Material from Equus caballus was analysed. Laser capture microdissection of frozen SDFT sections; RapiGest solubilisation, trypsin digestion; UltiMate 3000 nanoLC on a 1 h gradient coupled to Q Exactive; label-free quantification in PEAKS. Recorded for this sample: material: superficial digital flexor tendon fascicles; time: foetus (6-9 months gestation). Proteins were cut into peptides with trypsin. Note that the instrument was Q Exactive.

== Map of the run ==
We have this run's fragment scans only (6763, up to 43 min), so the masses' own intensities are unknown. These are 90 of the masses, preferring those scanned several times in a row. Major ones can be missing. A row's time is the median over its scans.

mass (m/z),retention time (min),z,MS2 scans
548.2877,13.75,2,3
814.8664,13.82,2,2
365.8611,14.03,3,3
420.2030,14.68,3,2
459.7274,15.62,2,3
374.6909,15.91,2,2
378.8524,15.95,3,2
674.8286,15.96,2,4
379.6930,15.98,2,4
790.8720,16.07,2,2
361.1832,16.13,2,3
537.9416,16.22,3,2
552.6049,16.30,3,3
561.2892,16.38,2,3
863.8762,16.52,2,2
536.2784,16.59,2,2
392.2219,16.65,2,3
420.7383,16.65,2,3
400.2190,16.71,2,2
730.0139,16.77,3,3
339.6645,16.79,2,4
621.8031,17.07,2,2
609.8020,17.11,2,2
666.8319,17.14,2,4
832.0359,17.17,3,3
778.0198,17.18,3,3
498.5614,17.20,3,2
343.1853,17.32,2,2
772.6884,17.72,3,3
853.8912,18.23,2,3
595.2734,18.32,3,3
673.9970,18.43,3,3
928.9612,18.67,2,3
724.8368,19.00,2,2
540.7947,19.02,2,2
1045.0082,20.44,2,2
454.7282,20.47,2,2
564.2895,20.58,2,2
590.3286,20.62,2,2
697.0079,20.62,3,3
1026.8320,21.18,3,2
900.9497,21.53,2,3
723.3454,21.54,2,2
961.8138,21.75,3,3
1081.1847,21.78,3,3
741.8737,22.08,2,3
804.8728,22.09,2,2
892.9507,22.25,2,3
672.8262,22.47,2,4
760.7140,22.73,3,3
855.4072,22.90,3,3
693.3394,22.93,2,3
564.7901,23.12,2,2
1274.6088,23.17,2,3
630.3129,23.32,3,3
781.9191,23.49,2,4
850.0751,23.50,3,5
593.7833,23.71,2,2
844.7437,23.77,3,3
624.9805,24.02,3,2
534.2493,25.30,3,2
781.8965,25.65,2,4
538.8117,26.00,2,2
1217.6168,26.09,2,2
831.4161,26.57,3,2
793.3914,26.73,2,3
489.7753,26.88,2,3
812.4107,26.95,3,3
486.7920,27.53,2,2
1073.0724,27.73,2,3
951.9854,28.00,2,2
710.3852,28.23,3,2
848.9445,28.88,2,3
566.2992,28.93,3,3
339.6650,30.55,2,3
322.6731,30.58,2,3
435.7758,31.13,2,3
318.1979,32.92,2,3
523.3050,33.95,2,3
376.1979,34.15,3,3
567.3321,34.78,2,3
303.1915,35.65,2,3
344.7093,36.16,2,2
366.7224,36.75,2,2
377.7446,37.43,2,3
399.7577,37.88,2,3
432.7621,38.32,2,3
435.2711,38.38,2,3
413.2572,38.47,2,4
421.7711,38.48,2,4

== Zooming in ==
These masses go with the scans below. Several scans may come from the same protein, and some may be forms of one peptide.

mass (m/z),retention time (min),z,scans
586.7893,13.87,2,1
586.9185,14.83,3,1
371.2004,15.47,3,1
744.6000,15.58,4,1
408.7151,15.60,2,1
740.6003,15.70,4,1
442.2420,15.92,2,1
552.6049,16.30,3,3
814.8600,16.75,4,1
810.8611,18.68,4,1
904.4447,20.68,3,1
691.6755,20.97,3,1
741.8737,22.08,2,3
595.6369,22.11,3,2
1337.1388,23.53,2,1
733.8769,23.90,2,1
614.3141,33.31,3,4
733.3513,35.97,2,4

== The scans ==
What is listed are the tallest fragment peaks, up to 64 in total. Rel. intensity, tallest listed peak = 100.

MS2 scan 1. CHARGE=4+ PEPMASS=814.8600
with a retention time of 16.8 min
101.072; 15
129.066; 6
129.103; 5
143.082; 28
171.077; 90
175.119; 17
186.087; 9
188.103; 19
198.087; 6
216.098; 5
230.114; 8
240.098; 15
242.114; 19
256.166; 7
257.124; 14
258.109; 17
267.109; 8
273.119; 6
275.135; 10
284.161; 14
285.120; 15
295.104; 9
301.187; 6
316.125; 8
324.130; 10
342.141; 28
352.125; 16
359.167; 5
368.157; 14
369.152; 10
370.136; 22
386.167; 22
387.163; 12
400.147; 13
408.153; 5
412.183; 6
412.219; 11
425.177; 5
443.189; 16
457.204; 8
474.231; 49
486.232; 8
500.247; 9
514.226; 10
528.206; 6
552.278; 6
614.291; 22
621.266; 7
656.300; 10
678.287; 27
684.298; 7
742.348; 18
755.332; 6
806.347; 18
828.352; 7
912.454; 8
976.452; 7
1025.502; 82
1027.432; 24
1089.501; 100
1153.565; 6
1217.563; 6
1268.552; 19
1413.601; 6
Fragment matches: 175.119 y1; 474.231 y4; 621.266 y5; 678.287 y6; 806.347 y7; 976.452 y9; 1089.501 y10; 1217.563 y12; 316.125 b4; 387.163 b5; 1413.601 b17; 457.204 y4-NH3; 614.291 y6-CH4SO; 742.348 y7-CH4SO; 912.454 y9-CH4SO; 1025.502 y10-CH4SO; 1153.565 y12-CH4SO; 369.152 b5-H2O; 370.136 b5-NH3; 359.167 a5; 240.098 int. P[Oxidation]GS-H2O; 242.114 int. GAP[Oxidation]; 257.124 int. QGA; 258.109 int. P[Oxidation]GS; 273.119 int. GSQ; 284.161 int. P[Oxidation]GL; 285.120 int. P[Oxidation]GN; 386.167 int. P[Oxidation]GSQ; 400.147 int. P[Oxidation]GND; 412.183 int. P[Oxidation]GAP[Oxidation]G; 412.219 int. P[Oxidation]GLQ; 443.189 int. P[Oxidation]GSQG; 514.226 int. P[Oxidation]GSQGA; 528.206 int. P[Oxidation]GNDGA; 101.072 imm Q
Leading candidate: GSNGAP[Oxidation]GNDGAKGDAGAP[Oxidation]GAP[Oxidation]GSQGAP[Oxidation]GLQGM[Oxidation]P[Oxidation]GER
Estimated confidence: 30%
From: Collagen type I alpha 1 chain (COL1A1, A0A9L0RB71), if the peptide is right

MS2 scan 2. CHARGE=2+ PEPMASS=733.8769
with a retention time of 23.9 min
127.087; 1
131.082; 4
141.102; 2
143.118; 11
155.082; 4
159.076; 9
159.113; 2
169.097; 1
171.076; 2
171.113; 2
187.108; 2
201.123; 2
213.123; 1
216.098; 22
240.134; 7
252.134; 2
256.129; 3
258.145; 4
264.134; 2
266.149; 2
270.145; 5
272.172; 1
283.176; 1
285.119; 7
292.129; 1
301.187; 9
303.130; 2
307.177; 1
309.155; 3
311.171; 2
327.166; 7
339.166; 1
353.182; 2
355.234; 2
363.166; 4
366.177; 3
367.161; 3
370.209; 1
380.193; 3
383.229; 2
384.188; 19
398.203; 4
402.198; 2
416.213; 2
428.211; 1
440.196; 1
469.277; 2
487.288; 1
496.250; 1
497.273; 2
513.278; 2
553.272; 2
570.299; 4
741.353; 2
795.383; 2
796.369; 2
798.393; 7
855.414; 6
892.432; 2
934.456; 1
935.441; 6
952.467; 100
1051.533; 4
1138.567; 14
Fragment matches: 272.172 y2; 513.278 y5; 570.299 y6; 798.393 y8; 855.414 y9; 428.211 y9 2+; 952.467 y10; 159.076 b2; 216.098 b3; 416.213 b5; 1051.533 b12; 496.250 y5-NH3; 553.272 y6-NH3; 934.456 y10-H2O; 935.441 y10-NH3; 311.171 b4-H2O; 398.203 b5-H2O; 497.273 b6-H2O; 131.082 a2; 127.087 int. PG-CO; 143.118 int. GI-CO; 155.082 int. PG; 159.113 int. SV-CO; 169.097 int. SV-H2O; 171.113 int. GI; 187.108 int. SV; 201.123 int. IS; 240.134 int. GIS-H2O; 252.134 int. PGP; 258.145 int. GIS; 339.166 int. PSGP; 440.196 int. PGPMG
Leading candidate: SAGISVPGPMGPSGPR
Estimated confidence: 99%
From: Collagen type I alpha 1 chain (COL1A1, A0A9L0RB71)

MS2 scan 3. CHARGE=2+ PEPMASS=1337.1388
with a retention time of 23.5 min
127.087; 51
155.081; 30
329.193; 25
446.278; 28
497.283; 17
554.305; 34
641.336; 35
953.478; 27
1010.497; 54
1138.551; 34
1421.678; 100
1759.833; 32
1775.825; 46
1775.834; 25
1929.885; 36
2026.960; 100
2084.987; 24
Fragment matches: 329.193 y3; 497.283 y5; 554.305 y6; 641.336 y7; 953.478 y11; 1010.497 y12; 1138.551 y13; 1421.678 y16; 1759.833 y20; 1929.885 y22; 2026.960 y23; 127.087 int. GP-CO; 155.081 int. GP
Leading candidate: GFSGLQGPP[Oxidation]GPPGSPGEQGPSGASGPAGPR
Estimated confidence: 20%
Lower-ranked matches: GFSGLQGPPGPP[Oxidation]GSPGEQGPSGASGPAGPR 15%
The doubt is over which residue is modified.
From: Collagen type I alpha 1 chain (COL1A1, A0A9L0RB71), if the peptide is right

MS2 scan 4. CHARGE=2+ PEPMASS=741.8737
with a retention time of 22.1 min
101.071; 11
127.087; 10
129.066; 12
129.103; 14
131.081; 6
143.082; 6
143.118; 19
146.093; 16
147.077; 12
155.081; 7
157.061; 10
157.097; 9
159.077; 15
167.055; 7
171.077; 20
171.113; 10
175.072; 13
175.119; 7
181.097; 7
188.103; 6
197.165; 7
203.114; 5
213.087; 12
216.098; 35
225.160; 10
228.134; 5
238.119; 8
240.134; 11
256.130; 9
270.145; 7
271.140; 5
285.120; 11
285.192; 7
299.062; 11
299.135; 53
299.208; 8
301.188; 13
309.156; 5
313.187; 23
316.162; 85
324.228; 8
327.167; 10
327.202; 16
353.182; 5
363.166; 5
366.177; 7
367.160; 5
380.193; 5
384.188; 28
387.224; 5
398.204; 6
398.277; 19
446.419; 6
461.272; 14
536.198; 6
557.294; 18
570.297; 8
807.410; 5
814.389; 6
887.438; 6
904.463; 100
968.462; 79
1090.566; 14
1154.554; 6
Fragment matches: 175.119 y1; 570.297 y6; 814.389 y8; 968.462 y10; 159.077 b2; 216.098 b3; 1154.554 b13; 807.410 y9-CH4SO; 904.463 y10-CH4SO; 1090.566 y12-CH4SO; 398.204 b5-H2O; 131.081 a2; 188.103 a3
Leading candidate: SAGISVPGPM[Oxidation]GPSGPR
Estimated confidence: 20%
Lower-ranked matches: SAGISVPGP[Oxidation]MGPSGPR 10%; SAGISVP[Oxidation]GPMGPSGPR 5%
The doubt is over which residue is modified.
From: Collagen type I alpha 1 chain (COL1A1, A0A9L0RB71), if the peptide is right

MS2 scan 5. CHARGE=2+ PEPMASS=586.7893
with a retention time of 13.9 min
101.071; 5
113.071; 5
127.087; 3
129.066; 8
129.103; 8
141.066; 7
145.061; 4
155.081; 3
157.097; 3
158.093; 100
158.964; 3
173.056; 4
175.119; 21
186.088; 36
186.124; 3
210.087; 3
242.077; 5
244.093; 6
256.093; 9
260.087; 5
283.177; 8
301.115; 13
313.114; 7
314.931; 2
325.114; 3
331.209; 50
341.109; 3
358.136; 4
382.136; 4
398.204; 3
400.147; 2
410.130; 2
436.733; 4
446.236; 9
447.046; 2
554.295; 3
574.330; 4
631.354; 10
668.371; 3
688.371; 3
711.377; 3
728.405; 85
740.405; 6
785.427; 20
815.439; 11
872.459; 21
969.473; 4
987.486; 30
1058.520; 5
Fragment matches: 175.119 y1; 331.209 y3; 446.236 y4; 574.330 y5; 631.354 y6; 728.405 y7; 815.439 y8; 872.459 y9; 436.733 y9 2+; 987.486 y10; 1058.520 y11; 186.088 b2; 301.115 b3; 358.136 b4; 711.377 y7-NH3; 969.473 y10-H2O; 158.093 a2; 127.087 int. PG-CO; 129.103 int. GV-CO; 145.061 int. GS; 155.081 int. PG; 157.097 int. GV; 173.056 int. DG; 186.124 int. GK; 242.077 int. DGS-H2O; 244.093 int. ADG; 260.087 int. DGS; 283.177 int. PGK; 398.204 int. PGKD; 554.295 int. PGKDGV
Leading candidate: [Carbamidomethyl]-GADGSPGKDGVR
Estimated confidence: 85%
From: Collagen type I alpha 1 chain (COL1A1, A0A9L0RB71)

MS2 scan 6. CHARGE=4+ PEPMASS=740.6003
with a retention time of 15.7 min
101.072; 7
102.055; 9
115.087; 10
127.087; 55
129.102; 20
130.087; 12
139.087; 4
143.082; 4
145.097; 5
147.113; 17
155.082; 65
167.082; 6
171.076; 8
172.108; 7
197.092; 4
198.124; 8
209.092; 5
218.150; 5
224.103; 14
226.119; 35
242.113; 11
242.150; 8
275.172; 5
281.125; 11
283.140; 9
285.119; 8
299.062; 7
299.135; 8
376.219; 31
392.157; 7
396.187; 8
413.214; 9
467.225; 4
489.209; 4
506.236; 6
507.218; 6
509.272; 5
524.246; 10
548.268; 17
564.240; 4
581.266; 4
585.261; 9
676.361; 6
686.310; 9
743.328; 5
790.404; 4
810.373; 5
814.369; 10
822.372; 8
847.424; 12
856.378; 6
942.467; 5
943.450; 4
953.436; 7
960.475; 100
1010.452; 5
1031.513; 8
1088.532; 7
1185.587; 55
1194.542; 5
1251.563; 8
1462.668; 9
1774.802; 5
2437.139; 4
Fragment matches: 147.113 y1; 218.150 y2; 275.172 y3; 376.219 y4; 548.268 y6; 676.361 y7; 790.404 y8; 847.424 y9; 960.475 y10; 1031.513 y11; 1088.532 y12; 1185.587 y13; 155.082 b2; 242.113 b3; 299.135 b4; 396.187 b5; 524.246 b6; 581.266 b7; 822.372 b10; 1774.802 b20; 129.102 y1-H2O; 130.087 y1-NH3; 942.467 y10-H2O; 943.450 y10-NH3; 224.103 b3-H2O; 281.125 b4-H2O; 506.236 b6-H2O; 507.218 b6-NH3; 564.240 b7-NH3; 814.369 b19-H2O 2+; 127.087 a2; 143.082 int. GP[Oxidation]-CO; 171.076 int. GP[Oxidation]; 198.124 int. PQ-CO; 226.119 int. PQ; 283.140 int. GPQ; 285.119 int. P[Oxidation]GN; 413.214 int. P[Oxidation]GNK; 467.225 int. PSGPQ; 509.272 int. P[Oxidation]P[Oxidation]GPK; 585.261 int. P[Oxidation]GNKGD; 101.072 imm Q; 102.055 imm E
Leading candidate: GPSGPQGPSGP[Oxidation]P[Oxidation]GPKGNSGEPGAP[Oxidation]GNKGDTGAK
Estimated confidence: 30%
Lower-ranked matches: GPSGPQGPSGPP[Oxidation]GP[Oxidation]KGNSGEPGAP[Oxidation]GNKGDTGAK 30%
The doubt is over which residue is modified.
From: Collagen type I alpha 1 chain (COL1A1, A0A9L0RB71), if the peptide is right

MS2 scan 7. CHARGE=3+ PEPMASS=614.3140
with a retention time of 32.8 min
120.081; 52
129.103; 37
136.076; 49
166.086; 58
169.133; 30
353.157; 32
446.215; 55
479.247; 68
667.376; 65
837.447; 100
Fragment matches: 667.376 y7; 837.447 y9; 129.103 a2
Leading candidate: VGPP[Oxidation]GPSGNAGPP[Oxidation]GPP[Oxidation]GPVGK
Estimated confidence: 30%
From: Collagen type I alpha 1 chain (COL1A1, A0A9L0RB71), if the peptide is right

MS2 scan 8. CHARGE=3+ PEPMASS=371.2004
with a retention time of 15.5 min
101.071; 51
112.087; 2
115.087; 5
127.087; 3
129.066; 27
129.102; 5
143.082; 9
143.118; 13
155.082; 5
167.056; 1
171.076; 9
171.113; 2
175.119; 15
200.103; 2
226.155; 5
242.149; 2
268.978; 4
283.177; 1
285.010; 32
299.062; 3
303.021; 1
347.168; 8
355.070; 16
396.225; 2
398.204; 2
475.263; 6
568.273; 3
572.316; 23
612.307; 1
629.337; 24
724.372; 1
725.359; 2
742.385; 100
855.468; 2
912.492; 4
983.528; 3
Fragment matches: 175.119 y1; 347.168 y3; 475.263 y4; 572.316 y5; 629.337 y6; 742.385 y7; 855.468 y8; 912.492 y9; 983.528 y10; 129.066 b2; 200.103 b3; 612.307 y6-NH3; 724.372 y7-H2O; 725.359 y7-NH3; 101.071 a2; 115.087 int. AA-CO; 127.087 int. GP-CO; 143.082 int. AA; 143.118 int. GL-CO; 155.082 int. GP; 171.076 int. P[Oxidation]G; 171.113 int. GL; 226.155 int. PK; 242.149 int. AGL; 283.177 int. GPK; 396.225 int. P[Oxidation]GPK; 398.204 int. PKGD; 568.273 int. P[Oxidation]GPKGD; 112.087 imm R-NH3
Leading candidate: GAAGLP[Oxidation]GPKGDR
Estimated confidence: 90%
From: Collagen type I alpha 1 chain (COL1A1, A0A9L0RB71)

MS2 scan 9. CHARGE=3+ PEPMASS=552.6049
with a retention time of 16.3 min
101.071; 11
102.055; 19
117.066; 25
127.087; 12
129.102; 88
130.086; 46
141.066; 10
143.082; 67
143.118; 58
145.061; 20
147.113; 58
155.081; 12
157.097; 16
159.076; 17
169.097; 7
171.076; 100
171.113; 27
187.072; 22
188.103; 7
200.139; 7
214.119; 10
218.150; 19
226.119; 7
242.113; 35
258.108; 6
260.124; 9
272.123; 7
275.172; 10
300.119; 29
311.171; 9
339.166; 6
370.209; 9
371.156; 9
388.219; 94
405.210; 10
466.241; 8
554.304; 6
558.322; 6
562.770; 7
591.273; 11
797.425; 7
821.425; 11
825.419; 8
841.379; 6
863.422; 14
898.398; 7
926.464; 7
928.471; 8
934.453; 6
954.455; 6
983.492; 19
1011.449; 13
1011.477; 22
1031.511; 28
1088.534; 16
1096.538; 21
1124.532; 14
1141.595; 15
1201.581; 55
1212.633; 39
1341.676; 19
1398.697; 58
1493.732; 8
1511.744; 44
Fragment matches: 147.113 y1; 218.150 y2; 275.172 y3; 388.219 y4; 558.322 y6; 928.471 y10; 1141.595 y12; 1212.633 y13; 1341.676 y14; 1398.697 y15; 1511.744 y16; 145.061 b2; 258.108 b3; 841.379 b9; 898.398 b10; 129.102 y1-H2O; 130.086 y1-NH3; 200.139 y2-H2O; 370.209 y4-H2O; 1493.732 y16-H2O; 117.066 a2; 242.113 int. P[Oxidation]GA; 300.119 int. P[Oxidation]GE; 371.156 int. P[Oxidation]GEA; 102.055 imm E
Leading candidate: GSP[Oxidation]GEAGRP[Oxidation]GEAGLP[Oxidation]GAK
Estimated confidence: 90%
From: Collagen type I alpha 1 chain (COL1A1, A0A9L0RB71)

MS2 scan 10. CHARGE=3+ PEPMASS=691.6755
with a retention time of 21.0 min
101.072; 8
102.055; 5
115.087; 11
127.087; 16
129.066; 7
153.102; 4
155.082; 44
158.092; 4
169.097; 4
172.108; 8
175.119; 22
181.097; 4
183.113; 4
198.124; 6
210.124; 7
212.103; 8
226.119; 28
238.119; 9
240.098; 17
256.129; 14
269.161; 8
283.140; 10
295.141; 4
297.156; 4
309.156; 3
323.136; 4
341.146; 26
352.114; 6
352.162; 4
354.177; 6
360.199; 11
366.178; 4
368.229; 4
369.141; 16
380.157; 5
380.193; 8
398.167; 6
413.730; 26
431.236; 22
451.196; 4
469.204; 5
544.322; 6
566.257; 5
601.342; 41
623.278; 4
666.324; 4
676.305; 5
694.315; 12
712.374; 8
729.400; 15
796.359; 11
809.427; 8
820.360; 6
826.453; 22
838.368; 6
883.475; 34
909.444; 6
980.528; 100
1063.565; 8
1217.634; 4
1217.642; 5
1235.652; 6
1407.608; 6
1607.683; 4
Fragment matches: 175.119 y1; 360.199 y3; 431.236 y4; 544.322 y5; 601.342 y6; 729.400 y7; 826.453 y8; 413.730 y8 2+; 883.475 y9; 980.528 y10; 1235.652 y13; 838.368 b11; 158.092 y1-NH3; 712.374 y7-NH3; 809.427 y8-NH3; 1063.565 y11-H2O; 1217.642 y13-H2O; 352.162 b5-H2O; 820.360 b11-H2O; 127.087 int. PG-CO; 129.066 int. GA; 155.082 int. PG; 169.097 int. PA; 198.124 int. PQ-CO; 226.119 int. PQ; 238.119 int. PGT-H2O; 256.129 int. PGT; 283.140 int. GPQ; 297.156 int. PAGA; 341.146 int. PGAD; 380.193 int. PGPQ; 398.167 int. PGADG; 101.072 imm Q
Leading candidate: GSPGADGPAGAPGTPGPQGIAGQR
Estimated confidence: 90%
From: Collagen type I alpha 1 chain (COL1A1, A0A9L0RB71)

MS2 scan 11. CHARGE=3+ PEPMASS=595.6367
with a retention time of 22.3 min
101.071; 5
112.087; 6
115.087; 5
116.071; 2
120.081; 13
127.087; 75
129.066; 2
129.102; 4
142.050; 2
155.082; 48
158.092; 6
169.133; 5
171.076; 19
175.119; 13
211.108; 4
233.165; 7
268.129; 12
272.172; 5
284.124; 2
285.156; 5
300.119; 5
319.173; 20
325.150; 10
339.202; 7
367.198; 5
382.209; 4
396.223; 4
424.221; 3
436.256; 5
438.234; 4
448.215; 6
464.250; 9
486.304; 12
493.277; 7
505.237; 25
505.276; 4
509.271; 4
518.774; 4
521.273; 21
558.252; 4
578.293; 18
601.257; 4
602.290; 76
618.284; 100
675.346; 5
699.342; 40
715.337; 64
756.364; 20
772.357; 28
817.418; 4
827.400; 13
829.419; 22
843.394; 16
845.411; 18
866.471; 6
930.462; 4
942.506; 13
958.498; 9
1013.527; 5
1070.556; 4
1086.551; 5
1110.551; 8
Fragment matches: 175.119 y1; 319.173 y3; 448.215 y4; 505.237 y5; 618.284 y6; 715.337 y7; 772.357 y8; 843.394 y9; 1110.551 y12; 155.082 b2; 268.129 b3; 325.150 b4; 521.273 b6; 578.293 b7; 675.346 b8; 829.419 b10; 942.506 b11; 1070.556 b13; 158.092 y1-NH3; 601.257 y6-NH3; 127.087 a2; 493.277 a6; 101.071 int. AG-CO; 129.066 int. AG; 171.076 int. P[Oxidation]G; 211.108 int. PP[Oxidation]; 300.119 int. P[Oxidation]GE; 339.202 int. PGLA; 367.198 int. P[Oxidation]GPV; 396.223 int. PGLAG; 424.221 int. P[Oxidation]GPVG; 436.256 int. PPGLA; 464.250 int. PP[Oxidation]GPV; 505.276 int. PVGPPG; 112.087 imm R-NH3
Leading candidate: GPP[Oxidation]GPVGPPGLAGPP[Oxidation]GESGR
Estimated confidence: 60%
Lower-ranked matches: GP[Oxidation]PGPVGPPGLAGPP[Oxidation]GESGR 5%
The doubt is over which residue is modified.
From: Collagen type I alpha 1 chain (COL1A1, A0A9L0RB71), if the peptide is right

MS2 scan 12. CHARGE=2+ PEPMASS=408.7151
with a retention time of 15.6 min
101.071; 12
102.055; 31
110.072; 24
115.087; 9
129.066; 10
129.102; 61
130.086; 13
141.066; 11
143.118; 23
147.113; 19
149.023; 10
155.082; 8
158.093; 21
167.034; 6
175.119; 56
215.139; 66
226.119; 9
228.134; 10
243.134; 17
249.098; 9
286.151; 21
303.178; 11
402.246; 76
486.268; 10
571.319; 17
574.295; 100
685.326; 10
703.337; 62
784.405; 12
Fragment matches: 175.119 y1; 303.178 y2; 402.246 y3; 574.295 y5; 703.337 y6; 243.134 b2; 158.093 y1-NH3; 286.151 y2-NH3; 685.326 y6-H2O; 215.139 a2; 228.134 int. VQ; 101.071 imm Q; 102.055 imm E
Leading candidate: LEGDVQR
Estimated confidence: 95%
From: Elastin microfibril interfacer 3 (EMILIN3, A0A5F5Q2B2)

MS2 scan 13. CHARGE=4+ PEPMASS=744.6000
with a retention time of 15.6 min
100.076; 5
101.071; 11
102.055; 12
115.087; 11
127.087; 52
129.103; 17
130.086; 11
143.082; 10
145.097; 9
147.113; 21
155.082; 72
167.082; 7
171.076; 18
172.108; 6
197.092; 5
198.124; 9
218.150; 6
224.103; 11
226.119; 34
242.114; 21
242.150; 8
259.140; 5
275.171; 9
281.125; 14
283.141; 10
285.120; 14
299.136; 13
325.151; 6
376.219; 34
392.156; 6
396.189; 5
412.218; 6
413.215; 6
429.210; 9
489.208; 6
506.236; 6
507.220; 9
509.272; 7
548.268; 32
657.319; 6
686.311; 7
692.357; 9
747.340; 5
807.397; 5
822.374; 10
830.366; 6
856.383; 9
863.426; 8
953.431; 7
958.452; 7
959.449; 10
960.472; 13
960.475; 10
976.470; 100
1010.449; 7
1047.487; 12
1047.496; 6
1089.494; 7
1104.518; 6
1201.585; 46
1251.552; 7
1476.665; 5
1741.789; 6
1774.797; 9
Fragment matches: none
Leading candidate: no reliable match

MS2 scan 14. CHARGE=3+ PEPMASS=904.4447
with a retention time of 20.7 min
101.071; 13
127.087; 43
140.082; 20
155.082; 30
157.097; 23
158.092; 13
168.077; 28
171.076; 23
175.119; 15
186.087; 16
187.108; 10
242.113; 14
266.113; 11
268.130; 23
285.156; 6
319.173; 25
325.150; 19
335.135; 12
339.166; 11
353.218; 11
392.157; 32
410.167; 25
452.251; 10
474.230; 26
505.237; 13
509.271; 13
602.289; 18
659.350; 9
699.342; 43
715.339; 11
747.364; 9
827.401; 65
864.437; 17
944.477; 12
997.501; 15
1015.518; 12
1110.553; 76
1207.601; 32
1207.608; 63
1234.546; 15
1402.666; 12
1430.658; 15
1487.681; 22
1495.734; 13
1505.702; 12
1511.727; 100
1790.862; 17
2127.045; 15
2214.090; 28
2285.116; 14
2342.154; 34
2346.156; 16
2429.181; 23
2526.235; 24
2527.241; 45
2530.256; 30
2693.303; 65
Fragment matches: 175.119 y1; 319.173 y3; 505.237 y5; 602.289 y6; 699.342 y7; 827.401 y9; 997.501 y11; 1110.553 y12; 1207.608 y13; 864.437 y19 2+; 2127.045 y23; 2214.090 y24; 2285.116 y25; 2342.154 y26; 2429.181 y27; 2526.235 y28; 186.087 b2; 168.077 b2-H2O; 266.113 b3-NH3; 410.167 b5-NH3; 1234.546 b14-NH3; 1430.658 b16-NH3; 715.339 b16-H2O 2+; 1487.681 b17-NH3; 101.071 a1; 158.092 a2; 127.087 int. GP-CO; 155.082 int. GP; 157.097 int. VG; 171.076 int. P[Oxidation]G; 242.113 int. GPS; 268.130 int. GPP[Oxidation]; 325.150 int. GPP[Oxidation]G; 452.251 int. PP[Oxidation]GLA; 509.271 int. PP[Oxidation]GLAG; 2527.241 y28 13C
Leading candidate: QGPSGASGERGPP[Oxidation]GPVGPP[Oxidation]GLAGPPGESGR
Estimated confidence: 70%
From: Collagen type I alpha 1 chain (COL1A1, A0A9L0RB71), if the peptide is right

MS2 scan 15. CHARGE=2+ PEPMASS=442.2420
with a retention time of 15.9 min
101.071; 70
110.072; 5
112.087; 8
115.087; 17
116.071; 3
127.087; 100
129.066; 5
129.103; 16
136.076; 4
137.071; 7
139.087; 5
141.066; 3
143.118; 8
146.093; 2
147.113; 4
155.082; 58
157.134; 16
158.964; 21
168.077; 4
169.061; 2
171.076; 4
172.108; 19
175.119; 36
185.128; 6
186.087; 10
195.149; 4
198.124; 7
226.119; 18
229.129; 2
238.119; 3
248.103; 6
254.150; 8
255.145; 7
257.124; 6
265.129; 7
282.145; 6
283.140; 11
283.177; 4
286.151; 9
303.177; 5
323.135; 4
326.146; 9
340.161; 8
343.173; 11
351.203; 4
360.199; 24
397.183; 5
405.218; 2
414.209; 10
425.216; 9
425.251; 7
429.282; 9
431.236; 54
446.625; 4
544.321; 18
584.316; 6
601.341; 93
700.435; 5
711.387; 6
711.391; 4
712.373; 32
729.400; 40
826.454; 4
Fragment matches: 175.119 y1; 303.177 y2; 360.199 y3; 431.236 y4; 544.321 y5; 601.341 y6; 729.400 y7; 826.454 y8; 155.082 b2; 283.140 b3; 340.161 b4; 286.151 y2-NH3; 343.173 y3-NH3; 414.209 y4-NH3; 584.316 y6-NH3; 712.373 y7-NH3; 405.218 y8-NH3 2+; 137.071 b2-H2O; 265.129 b3-H2O; 323.135 b4-NH3; 127.087 a2; 255.145 a3; 129.066 int. AG; 157.134 int. IA-CO; 185.128 int. IA; 186.087 int. QG; 198.124 int. PQ-CO; 226.119 int. PQ; 257.124 int. AGQ; 101.071 imm Q; 112.087 imm R-NH3
Leading candidate: GPQGIAGQR
Estimated confidence: 50%
Lower-ranked matches: GPQGLAGQR 50%
These differ only by I and L, which have the same mass.
From: Collagen type I alpha 1 chain (COL1A1, A0A9L0RB71)

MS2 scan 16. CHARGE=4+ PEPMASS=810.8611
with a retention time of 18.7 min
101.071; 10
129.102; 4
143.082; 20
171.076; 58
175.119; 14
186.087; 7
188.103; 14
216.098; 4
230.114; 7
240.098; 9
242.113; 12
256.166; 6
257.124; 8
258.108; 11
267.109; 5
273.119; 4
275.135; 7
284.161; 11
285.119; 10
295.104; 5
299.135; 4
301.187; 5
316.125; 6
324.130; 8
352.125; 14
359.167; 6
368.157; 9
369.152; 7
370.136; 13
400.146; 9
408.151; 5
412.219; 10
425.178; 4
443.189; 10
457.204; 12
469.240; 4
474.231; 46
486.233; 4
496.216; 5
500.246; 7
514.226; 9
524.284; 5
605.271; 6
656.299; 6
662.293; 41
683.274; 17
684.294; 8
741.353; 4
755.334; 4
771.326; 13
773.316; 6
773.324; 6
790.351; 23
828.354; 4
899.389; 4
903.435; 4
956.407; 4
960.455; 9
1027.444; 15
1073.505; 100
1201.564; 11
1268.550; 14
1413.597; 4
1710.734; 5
Fragment matches: 175.119 y1; 474.231 y4; 605.271 y5; 662.293 y6; 790.351 y7; 903.435 y8; 960.455 y9; 1073.505 y10; 1201.564 y12; 316.125 b4; 1413.597 b17; 956.407 b23 2+; 457.204 y4-NH3; 773.324 y7-NH3; 369.152 b5-H2O; 370.136 b5-NH3; 143.082 int. P[Oxidation]G-CO; 171.076 int. P[Oxidation]G; 186.087 int. QG; 188.103 int. SQ-CO; 216.098 int. SQ; 240.098 int. P[Oxidation]GS-H2O; 242.113 int. GAP[Oxidation]; 257.124 int. QGA; 258.108 int. P[Oxidation]GS; 273.119 int. GSQ; 284.161 int. P[Oxidation]GL; 285.119 int. P[Oxidation]GN; 299.135 int. GAP[Oxidation]G; 400.146 int. P[Oxidation]GND; 412.219 int. P[Oxidation]GLQ; 443.189 int. P[Oxidation]GSQG; 469.240 int. P[Oxidation]GLQG; 514.226 int. P[Oxidation]GSQGA; 101.071 imm Q
Leading candidate: GSNGAP[Oxidation]GNDGAKGDAGAP[Oxidation]GAP[Oxidation]GSQGAP[Oxidation]GLQGMP[Oxidation]GER
Estimated confidence: 30%
From: Collagen type I alpha 1 chain (COL1A1, A0A9L0RB71), if the peptide is right

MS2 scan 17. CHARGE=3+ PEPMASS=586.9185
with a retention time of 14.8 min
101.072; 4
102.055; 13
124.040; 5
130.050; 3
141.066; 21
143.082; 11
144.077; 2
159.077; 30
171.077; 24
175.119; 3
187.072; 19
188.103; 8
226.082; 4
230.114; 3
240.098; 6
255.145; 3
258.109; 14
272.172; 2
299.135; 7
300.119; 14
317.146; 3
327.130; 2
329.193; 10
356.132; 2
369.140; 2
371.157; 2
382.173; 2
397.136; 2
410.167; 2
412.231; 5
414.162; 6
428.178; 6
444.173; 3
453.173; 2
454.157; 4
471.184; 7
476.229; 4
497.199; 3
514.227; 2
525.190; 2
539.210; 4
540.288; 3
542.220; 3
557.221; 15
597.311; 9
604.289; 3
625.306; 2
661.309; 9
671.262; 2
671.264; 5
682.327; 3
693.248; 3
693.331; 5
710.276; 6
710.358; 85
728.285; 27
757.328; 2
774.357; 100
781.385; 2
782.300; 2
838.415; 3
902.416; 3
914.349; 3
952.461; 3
Fragment matches: 175.119 y1; 272.172 y2; 329.193 y3; 476.229 y4; 604.289 y5; 661.309 y6; 774.357 y7; 902.416 y9; 187.072 b2; 300.119 b3; 444.173 b5; 557.221 b6; 914.349 b10; 255.145 y2-NH3; 412.231 y4-CH4SO; 540.288 y5-CH4SO; 597.311 y6-CH4SO; 710.358 y7-CH4SO; 757.328 y7-NH3; 838.415 y9-CH4SO; 952.461 y10-CH4SO; 539.210 b6-H2O; 159.077 a2; 240.098 int. P[Oxidation]GS-H2O; 258.109 int. P[Oxidation]GS; 299.135 int. P[Oxidation]GQ; 371.157 int. P[Oxidation]GSP[Oxidation]; 414.162 int. P[Oxidation]GEN; 428.178 int. P[Oxidation]GSP[Oxidation]G; 471.184 int. P[Oxidation]GENG; 542.220 int. P[Oxidation]GENGA; 101.072 imm Q; 102.055 imm E
Leading candidate: GEP[Oxidation]GSP[Oxidation]GENGAP[Oxidation]GQM[Oxidation]GPR
Estimated confidence: 75%
From: Collagen type I alpha 1 chain (COL1A1, A0A9L0RB71), if the peptide is right

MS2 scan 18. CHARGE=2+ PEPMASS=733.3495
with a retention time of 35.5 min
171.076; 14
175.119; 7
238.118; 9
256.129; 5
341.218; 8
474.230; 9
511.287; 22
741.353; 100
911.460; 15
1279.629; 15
Fragment matches: 175.119 y1; 474.230 y4; 741.353 y7; 911.460 y9; 1279.629 y13; 171.076 int. P[Oxidation]G; 238.118 int. GPT-H2O; 256.129 int. GPT
Leading candidate: GEP[Oxidation]GPTGLP[Oxidation]GPP[Oxidation]GER
Estimated confidence: 35%
From: Collagen type I alpha 1 chain (COL1A1, A0A9L0RB71), if the peptide is right

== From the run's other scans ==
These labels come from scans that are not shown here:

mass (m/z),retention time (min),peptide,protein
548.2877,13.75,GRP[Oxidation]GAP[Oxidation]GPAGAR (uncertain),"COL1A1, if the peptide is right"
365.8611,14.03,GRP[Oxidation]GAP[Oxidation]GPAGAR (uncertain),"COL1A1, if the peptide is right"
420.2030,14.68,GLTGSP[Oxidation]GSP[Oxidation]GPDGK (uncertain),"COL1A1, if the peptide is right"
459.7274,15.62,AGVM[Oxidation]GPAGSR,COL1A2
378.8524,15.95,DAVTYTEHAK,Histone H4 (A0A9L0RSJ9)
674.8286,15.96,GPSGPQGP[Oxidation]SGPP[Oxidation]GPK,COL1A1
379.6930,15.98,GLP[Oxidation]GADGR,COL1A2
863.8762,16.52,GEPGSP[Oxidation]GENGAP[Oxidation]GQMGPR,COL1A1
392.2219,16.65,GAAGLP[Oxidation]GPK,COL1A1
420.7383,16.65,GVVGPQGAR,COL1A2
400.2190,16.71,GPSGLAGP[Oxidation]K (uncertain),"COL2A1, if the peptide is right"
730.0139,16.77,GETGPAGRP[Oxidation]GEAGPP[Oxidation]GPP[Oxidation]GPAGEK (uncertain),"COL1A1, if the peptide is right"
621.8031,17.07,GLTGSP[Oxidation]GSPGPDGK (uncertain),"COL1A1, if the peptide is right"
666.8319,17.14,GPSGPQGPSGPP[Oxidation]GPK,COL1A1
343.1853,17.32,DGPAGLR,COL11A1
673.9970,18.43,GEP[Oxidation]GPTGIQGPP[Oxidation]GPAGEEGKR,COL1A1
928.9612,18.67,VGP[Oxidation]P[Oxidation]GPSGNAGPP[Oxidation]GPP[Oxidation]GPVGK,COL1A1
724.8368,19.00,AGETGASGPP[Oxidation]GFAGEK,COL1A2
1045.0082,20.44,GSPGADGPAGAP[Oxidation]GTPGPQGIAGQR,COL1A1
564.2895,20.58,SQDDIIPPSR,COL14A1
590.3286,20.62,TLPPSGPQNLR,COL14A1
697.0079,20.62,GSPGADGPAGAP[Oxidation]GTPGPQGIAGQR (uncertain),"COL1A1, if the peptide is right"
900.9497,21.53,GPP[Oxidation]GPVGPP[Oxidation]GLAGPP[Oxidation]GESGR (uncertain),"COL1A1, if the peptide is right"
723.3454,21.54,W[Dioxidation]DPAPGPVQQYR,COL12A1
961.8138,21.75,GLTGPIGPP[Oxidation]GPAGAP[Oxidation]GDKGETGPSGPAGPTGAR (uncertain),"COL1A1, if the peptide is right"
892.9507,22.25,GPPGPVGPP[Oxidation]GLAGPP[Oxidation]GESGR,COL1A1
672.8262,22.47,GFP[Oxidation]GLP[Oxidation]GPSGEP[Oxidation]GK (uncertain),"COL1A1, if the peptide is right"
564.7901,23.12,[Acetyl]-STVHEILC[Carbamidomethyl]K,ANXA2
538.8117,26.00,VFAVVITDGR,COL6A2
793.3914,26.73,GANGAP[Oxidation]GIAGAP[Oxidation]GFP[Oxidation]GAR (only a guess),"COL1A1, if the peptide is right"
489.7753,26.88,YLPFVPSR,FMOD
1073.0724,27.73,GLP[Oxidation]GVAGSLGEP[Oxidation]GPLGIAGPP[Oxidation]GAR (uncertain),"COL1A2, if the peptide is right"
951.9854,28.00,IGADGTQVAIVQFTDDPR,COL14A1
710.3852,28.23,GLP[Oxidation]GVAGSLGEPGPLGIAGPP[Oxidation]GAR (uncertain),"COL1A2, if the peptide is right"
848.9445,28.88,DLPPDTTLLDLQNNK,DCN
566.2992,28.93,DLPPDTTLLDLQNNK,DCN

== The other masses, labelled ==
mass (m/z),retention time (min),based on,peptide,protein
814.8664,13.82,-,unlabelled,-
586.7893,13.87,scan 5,[Carbamidomethyl]-GADGSPGKDGVR,COL1A1
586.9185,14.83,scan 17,GEP[Oxidation]GSP[Oxidation]GENGAP[Oxidation]GQM[Oxidation]GPR (uncertain),"COL1A1, if the peptide is right"
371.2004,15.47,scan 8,GAAGLP[Oxidation]GPKGDR,COL1A1
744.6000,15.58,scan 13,unlabelled,-
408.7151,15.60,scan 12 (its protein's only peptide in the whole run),LEGDVQR,EMILIN3 (rests on one peptide)
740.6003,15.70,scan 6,GPSGPQGPSGP[Oxidation]P[Oxidation]GPKGNSGEPGAP[Oxidation]GNKGDTGAK (only a guess),"COL1A1, if the peptide is right"
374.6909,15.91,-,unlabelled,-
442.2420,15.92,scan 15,GPQGIAGQR (I or L uncertain),COL1A1
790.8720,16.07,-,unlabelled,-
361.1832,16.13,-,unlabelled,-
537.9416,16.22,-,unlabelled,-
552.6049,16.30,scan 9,GSP[Oxidation]GEAGRP[Oxidation]GEAGLP[Oxidation]GAK,COL1A1
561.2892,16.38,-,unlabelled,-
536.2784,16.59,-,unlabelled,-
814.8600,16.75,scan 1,GSNGAP[Oxidation]GNDGAKGDAGAP[Oxidation]GAP[Oxidation]GSQGAP[Oxidation]GLQGM[Oxidation]P[Oxidation]GER (only a guess),"COL1A1, if the peptide is right"
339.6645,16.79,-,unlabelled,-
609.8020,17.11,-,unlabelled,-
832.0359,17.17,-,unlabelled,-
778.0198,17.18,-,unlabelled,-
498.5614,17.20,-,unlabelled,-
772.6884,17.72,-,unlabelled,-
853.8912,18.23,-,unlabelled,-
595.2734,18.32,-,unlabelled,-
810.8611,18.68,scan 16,GSNGAP[Oxidation]GNDGAKGDAGAP[Oxidation]GAP[Oxidation]GSQGAP[Oxidation]GLQGMP[Oxidation]GER (only a guess),"COL1A1, if the peptide is right"
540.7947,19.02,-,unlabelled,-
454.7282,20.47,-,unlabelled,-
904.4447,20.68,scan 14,QGPSGASGERGPP[Oxidation]GPVGPP[Oxidation]GLAGPPGESGR (uncertain),"COL1A1, if the peptide is right"
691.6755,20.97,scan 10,GSPGADGPAGAPGTPGPQGIAGQR,COL1A1
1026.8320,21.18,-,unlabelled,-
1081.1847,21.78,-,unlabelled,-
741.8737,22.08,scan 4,SAGISVPGPM[Oxidation]GPSGPR (only a guess),"COL1A1, if the peptide is right"
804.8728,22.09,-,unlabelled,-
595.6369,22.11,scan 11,GPP[Oxidation]GPVGPPGLAGPP[Oxidation]GESGR (uncertain),"COL1A1, if the peptide is right"
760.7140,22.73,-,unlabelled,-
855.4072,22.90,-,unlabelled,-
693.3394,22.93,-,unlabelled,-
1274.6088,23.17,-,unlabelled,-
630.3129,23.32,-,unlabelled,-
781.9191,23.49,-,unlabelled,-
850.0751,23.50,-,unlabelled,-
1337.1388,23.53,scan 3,GFSGLQGPP[Oxidation]GPPGSPGEQGPSGASGPAGPR (only a guess),"COL1A1, if the peptide is right"
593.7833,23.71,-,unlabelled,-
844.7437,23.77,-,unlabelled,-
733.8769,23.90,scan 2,SAGISVPGPMGPSGPR,COL1A1
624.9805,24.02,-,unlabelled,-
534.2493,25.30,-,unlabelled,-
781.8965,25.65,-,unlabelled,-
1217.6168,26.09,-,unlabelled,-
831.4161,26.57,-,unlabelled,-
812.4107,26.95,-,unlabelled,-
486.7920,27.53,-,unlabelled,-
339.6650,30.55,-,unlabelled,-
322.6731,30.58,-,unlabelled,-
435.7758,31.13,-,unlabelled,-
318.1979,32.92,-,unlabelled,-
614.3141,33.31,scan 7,VGPP[Oxidation]GPSGNAGPP[Oxidation]GPP[Oxidation]GPVGK (only a guess),"COL1A1, if the peptide is right"
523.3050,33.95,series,"probably an ethoxylated polymer, in a series with steps of C2H4O",-
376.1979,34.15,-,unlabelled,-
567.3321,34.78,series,"probably an ethoxylated polymer, in a series with steps of C2H4O",-
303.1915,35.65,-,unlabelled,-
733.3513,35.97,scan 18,GEP[Oxidation]GPTGLP[Oxidation]GPP[Oxidation]GER (only a guess),"COL1A1, if the peptide is right"
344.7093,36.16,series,"probably an ethoxylated polymer, in a series with steps of C2H4O",-
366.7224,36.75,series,"probably an ethoxylated polymer, in a series with steps of C2H4O",-
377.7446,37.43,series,"probably an ethoxylated polymer, in a series with steps of C2H4O",-
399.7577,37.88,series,"probably an ethoxylated polymer, in a series with steps of C2H4O",-
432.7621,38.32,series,"probably an ethoxylated polymer, in a series with steps of C2H4O",-
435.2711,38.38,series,"probably an ethoxylated polymer, in a series with steps of C2H4O",-
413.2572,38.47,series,"probably an ethoxylated polymer, in a series with steps of C2H4O",-
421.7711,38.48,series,"probably an ethoxylated polymer, in a series with steps of C2H4O",-

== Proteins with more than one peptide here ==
- Scans 2, 5, 8, 9, 10 and 15: 6 peptides of Collagen type I alpha 1 chain (COL1A1, A0A9L0RB71). These scans cover residues 163-178, 512-529, 725-736, 743-754 and 926-949 of its 1455 residues. Scans 1, 3, 4, 6, 7, 11, 14, 16, 17 and 18 may belong here too.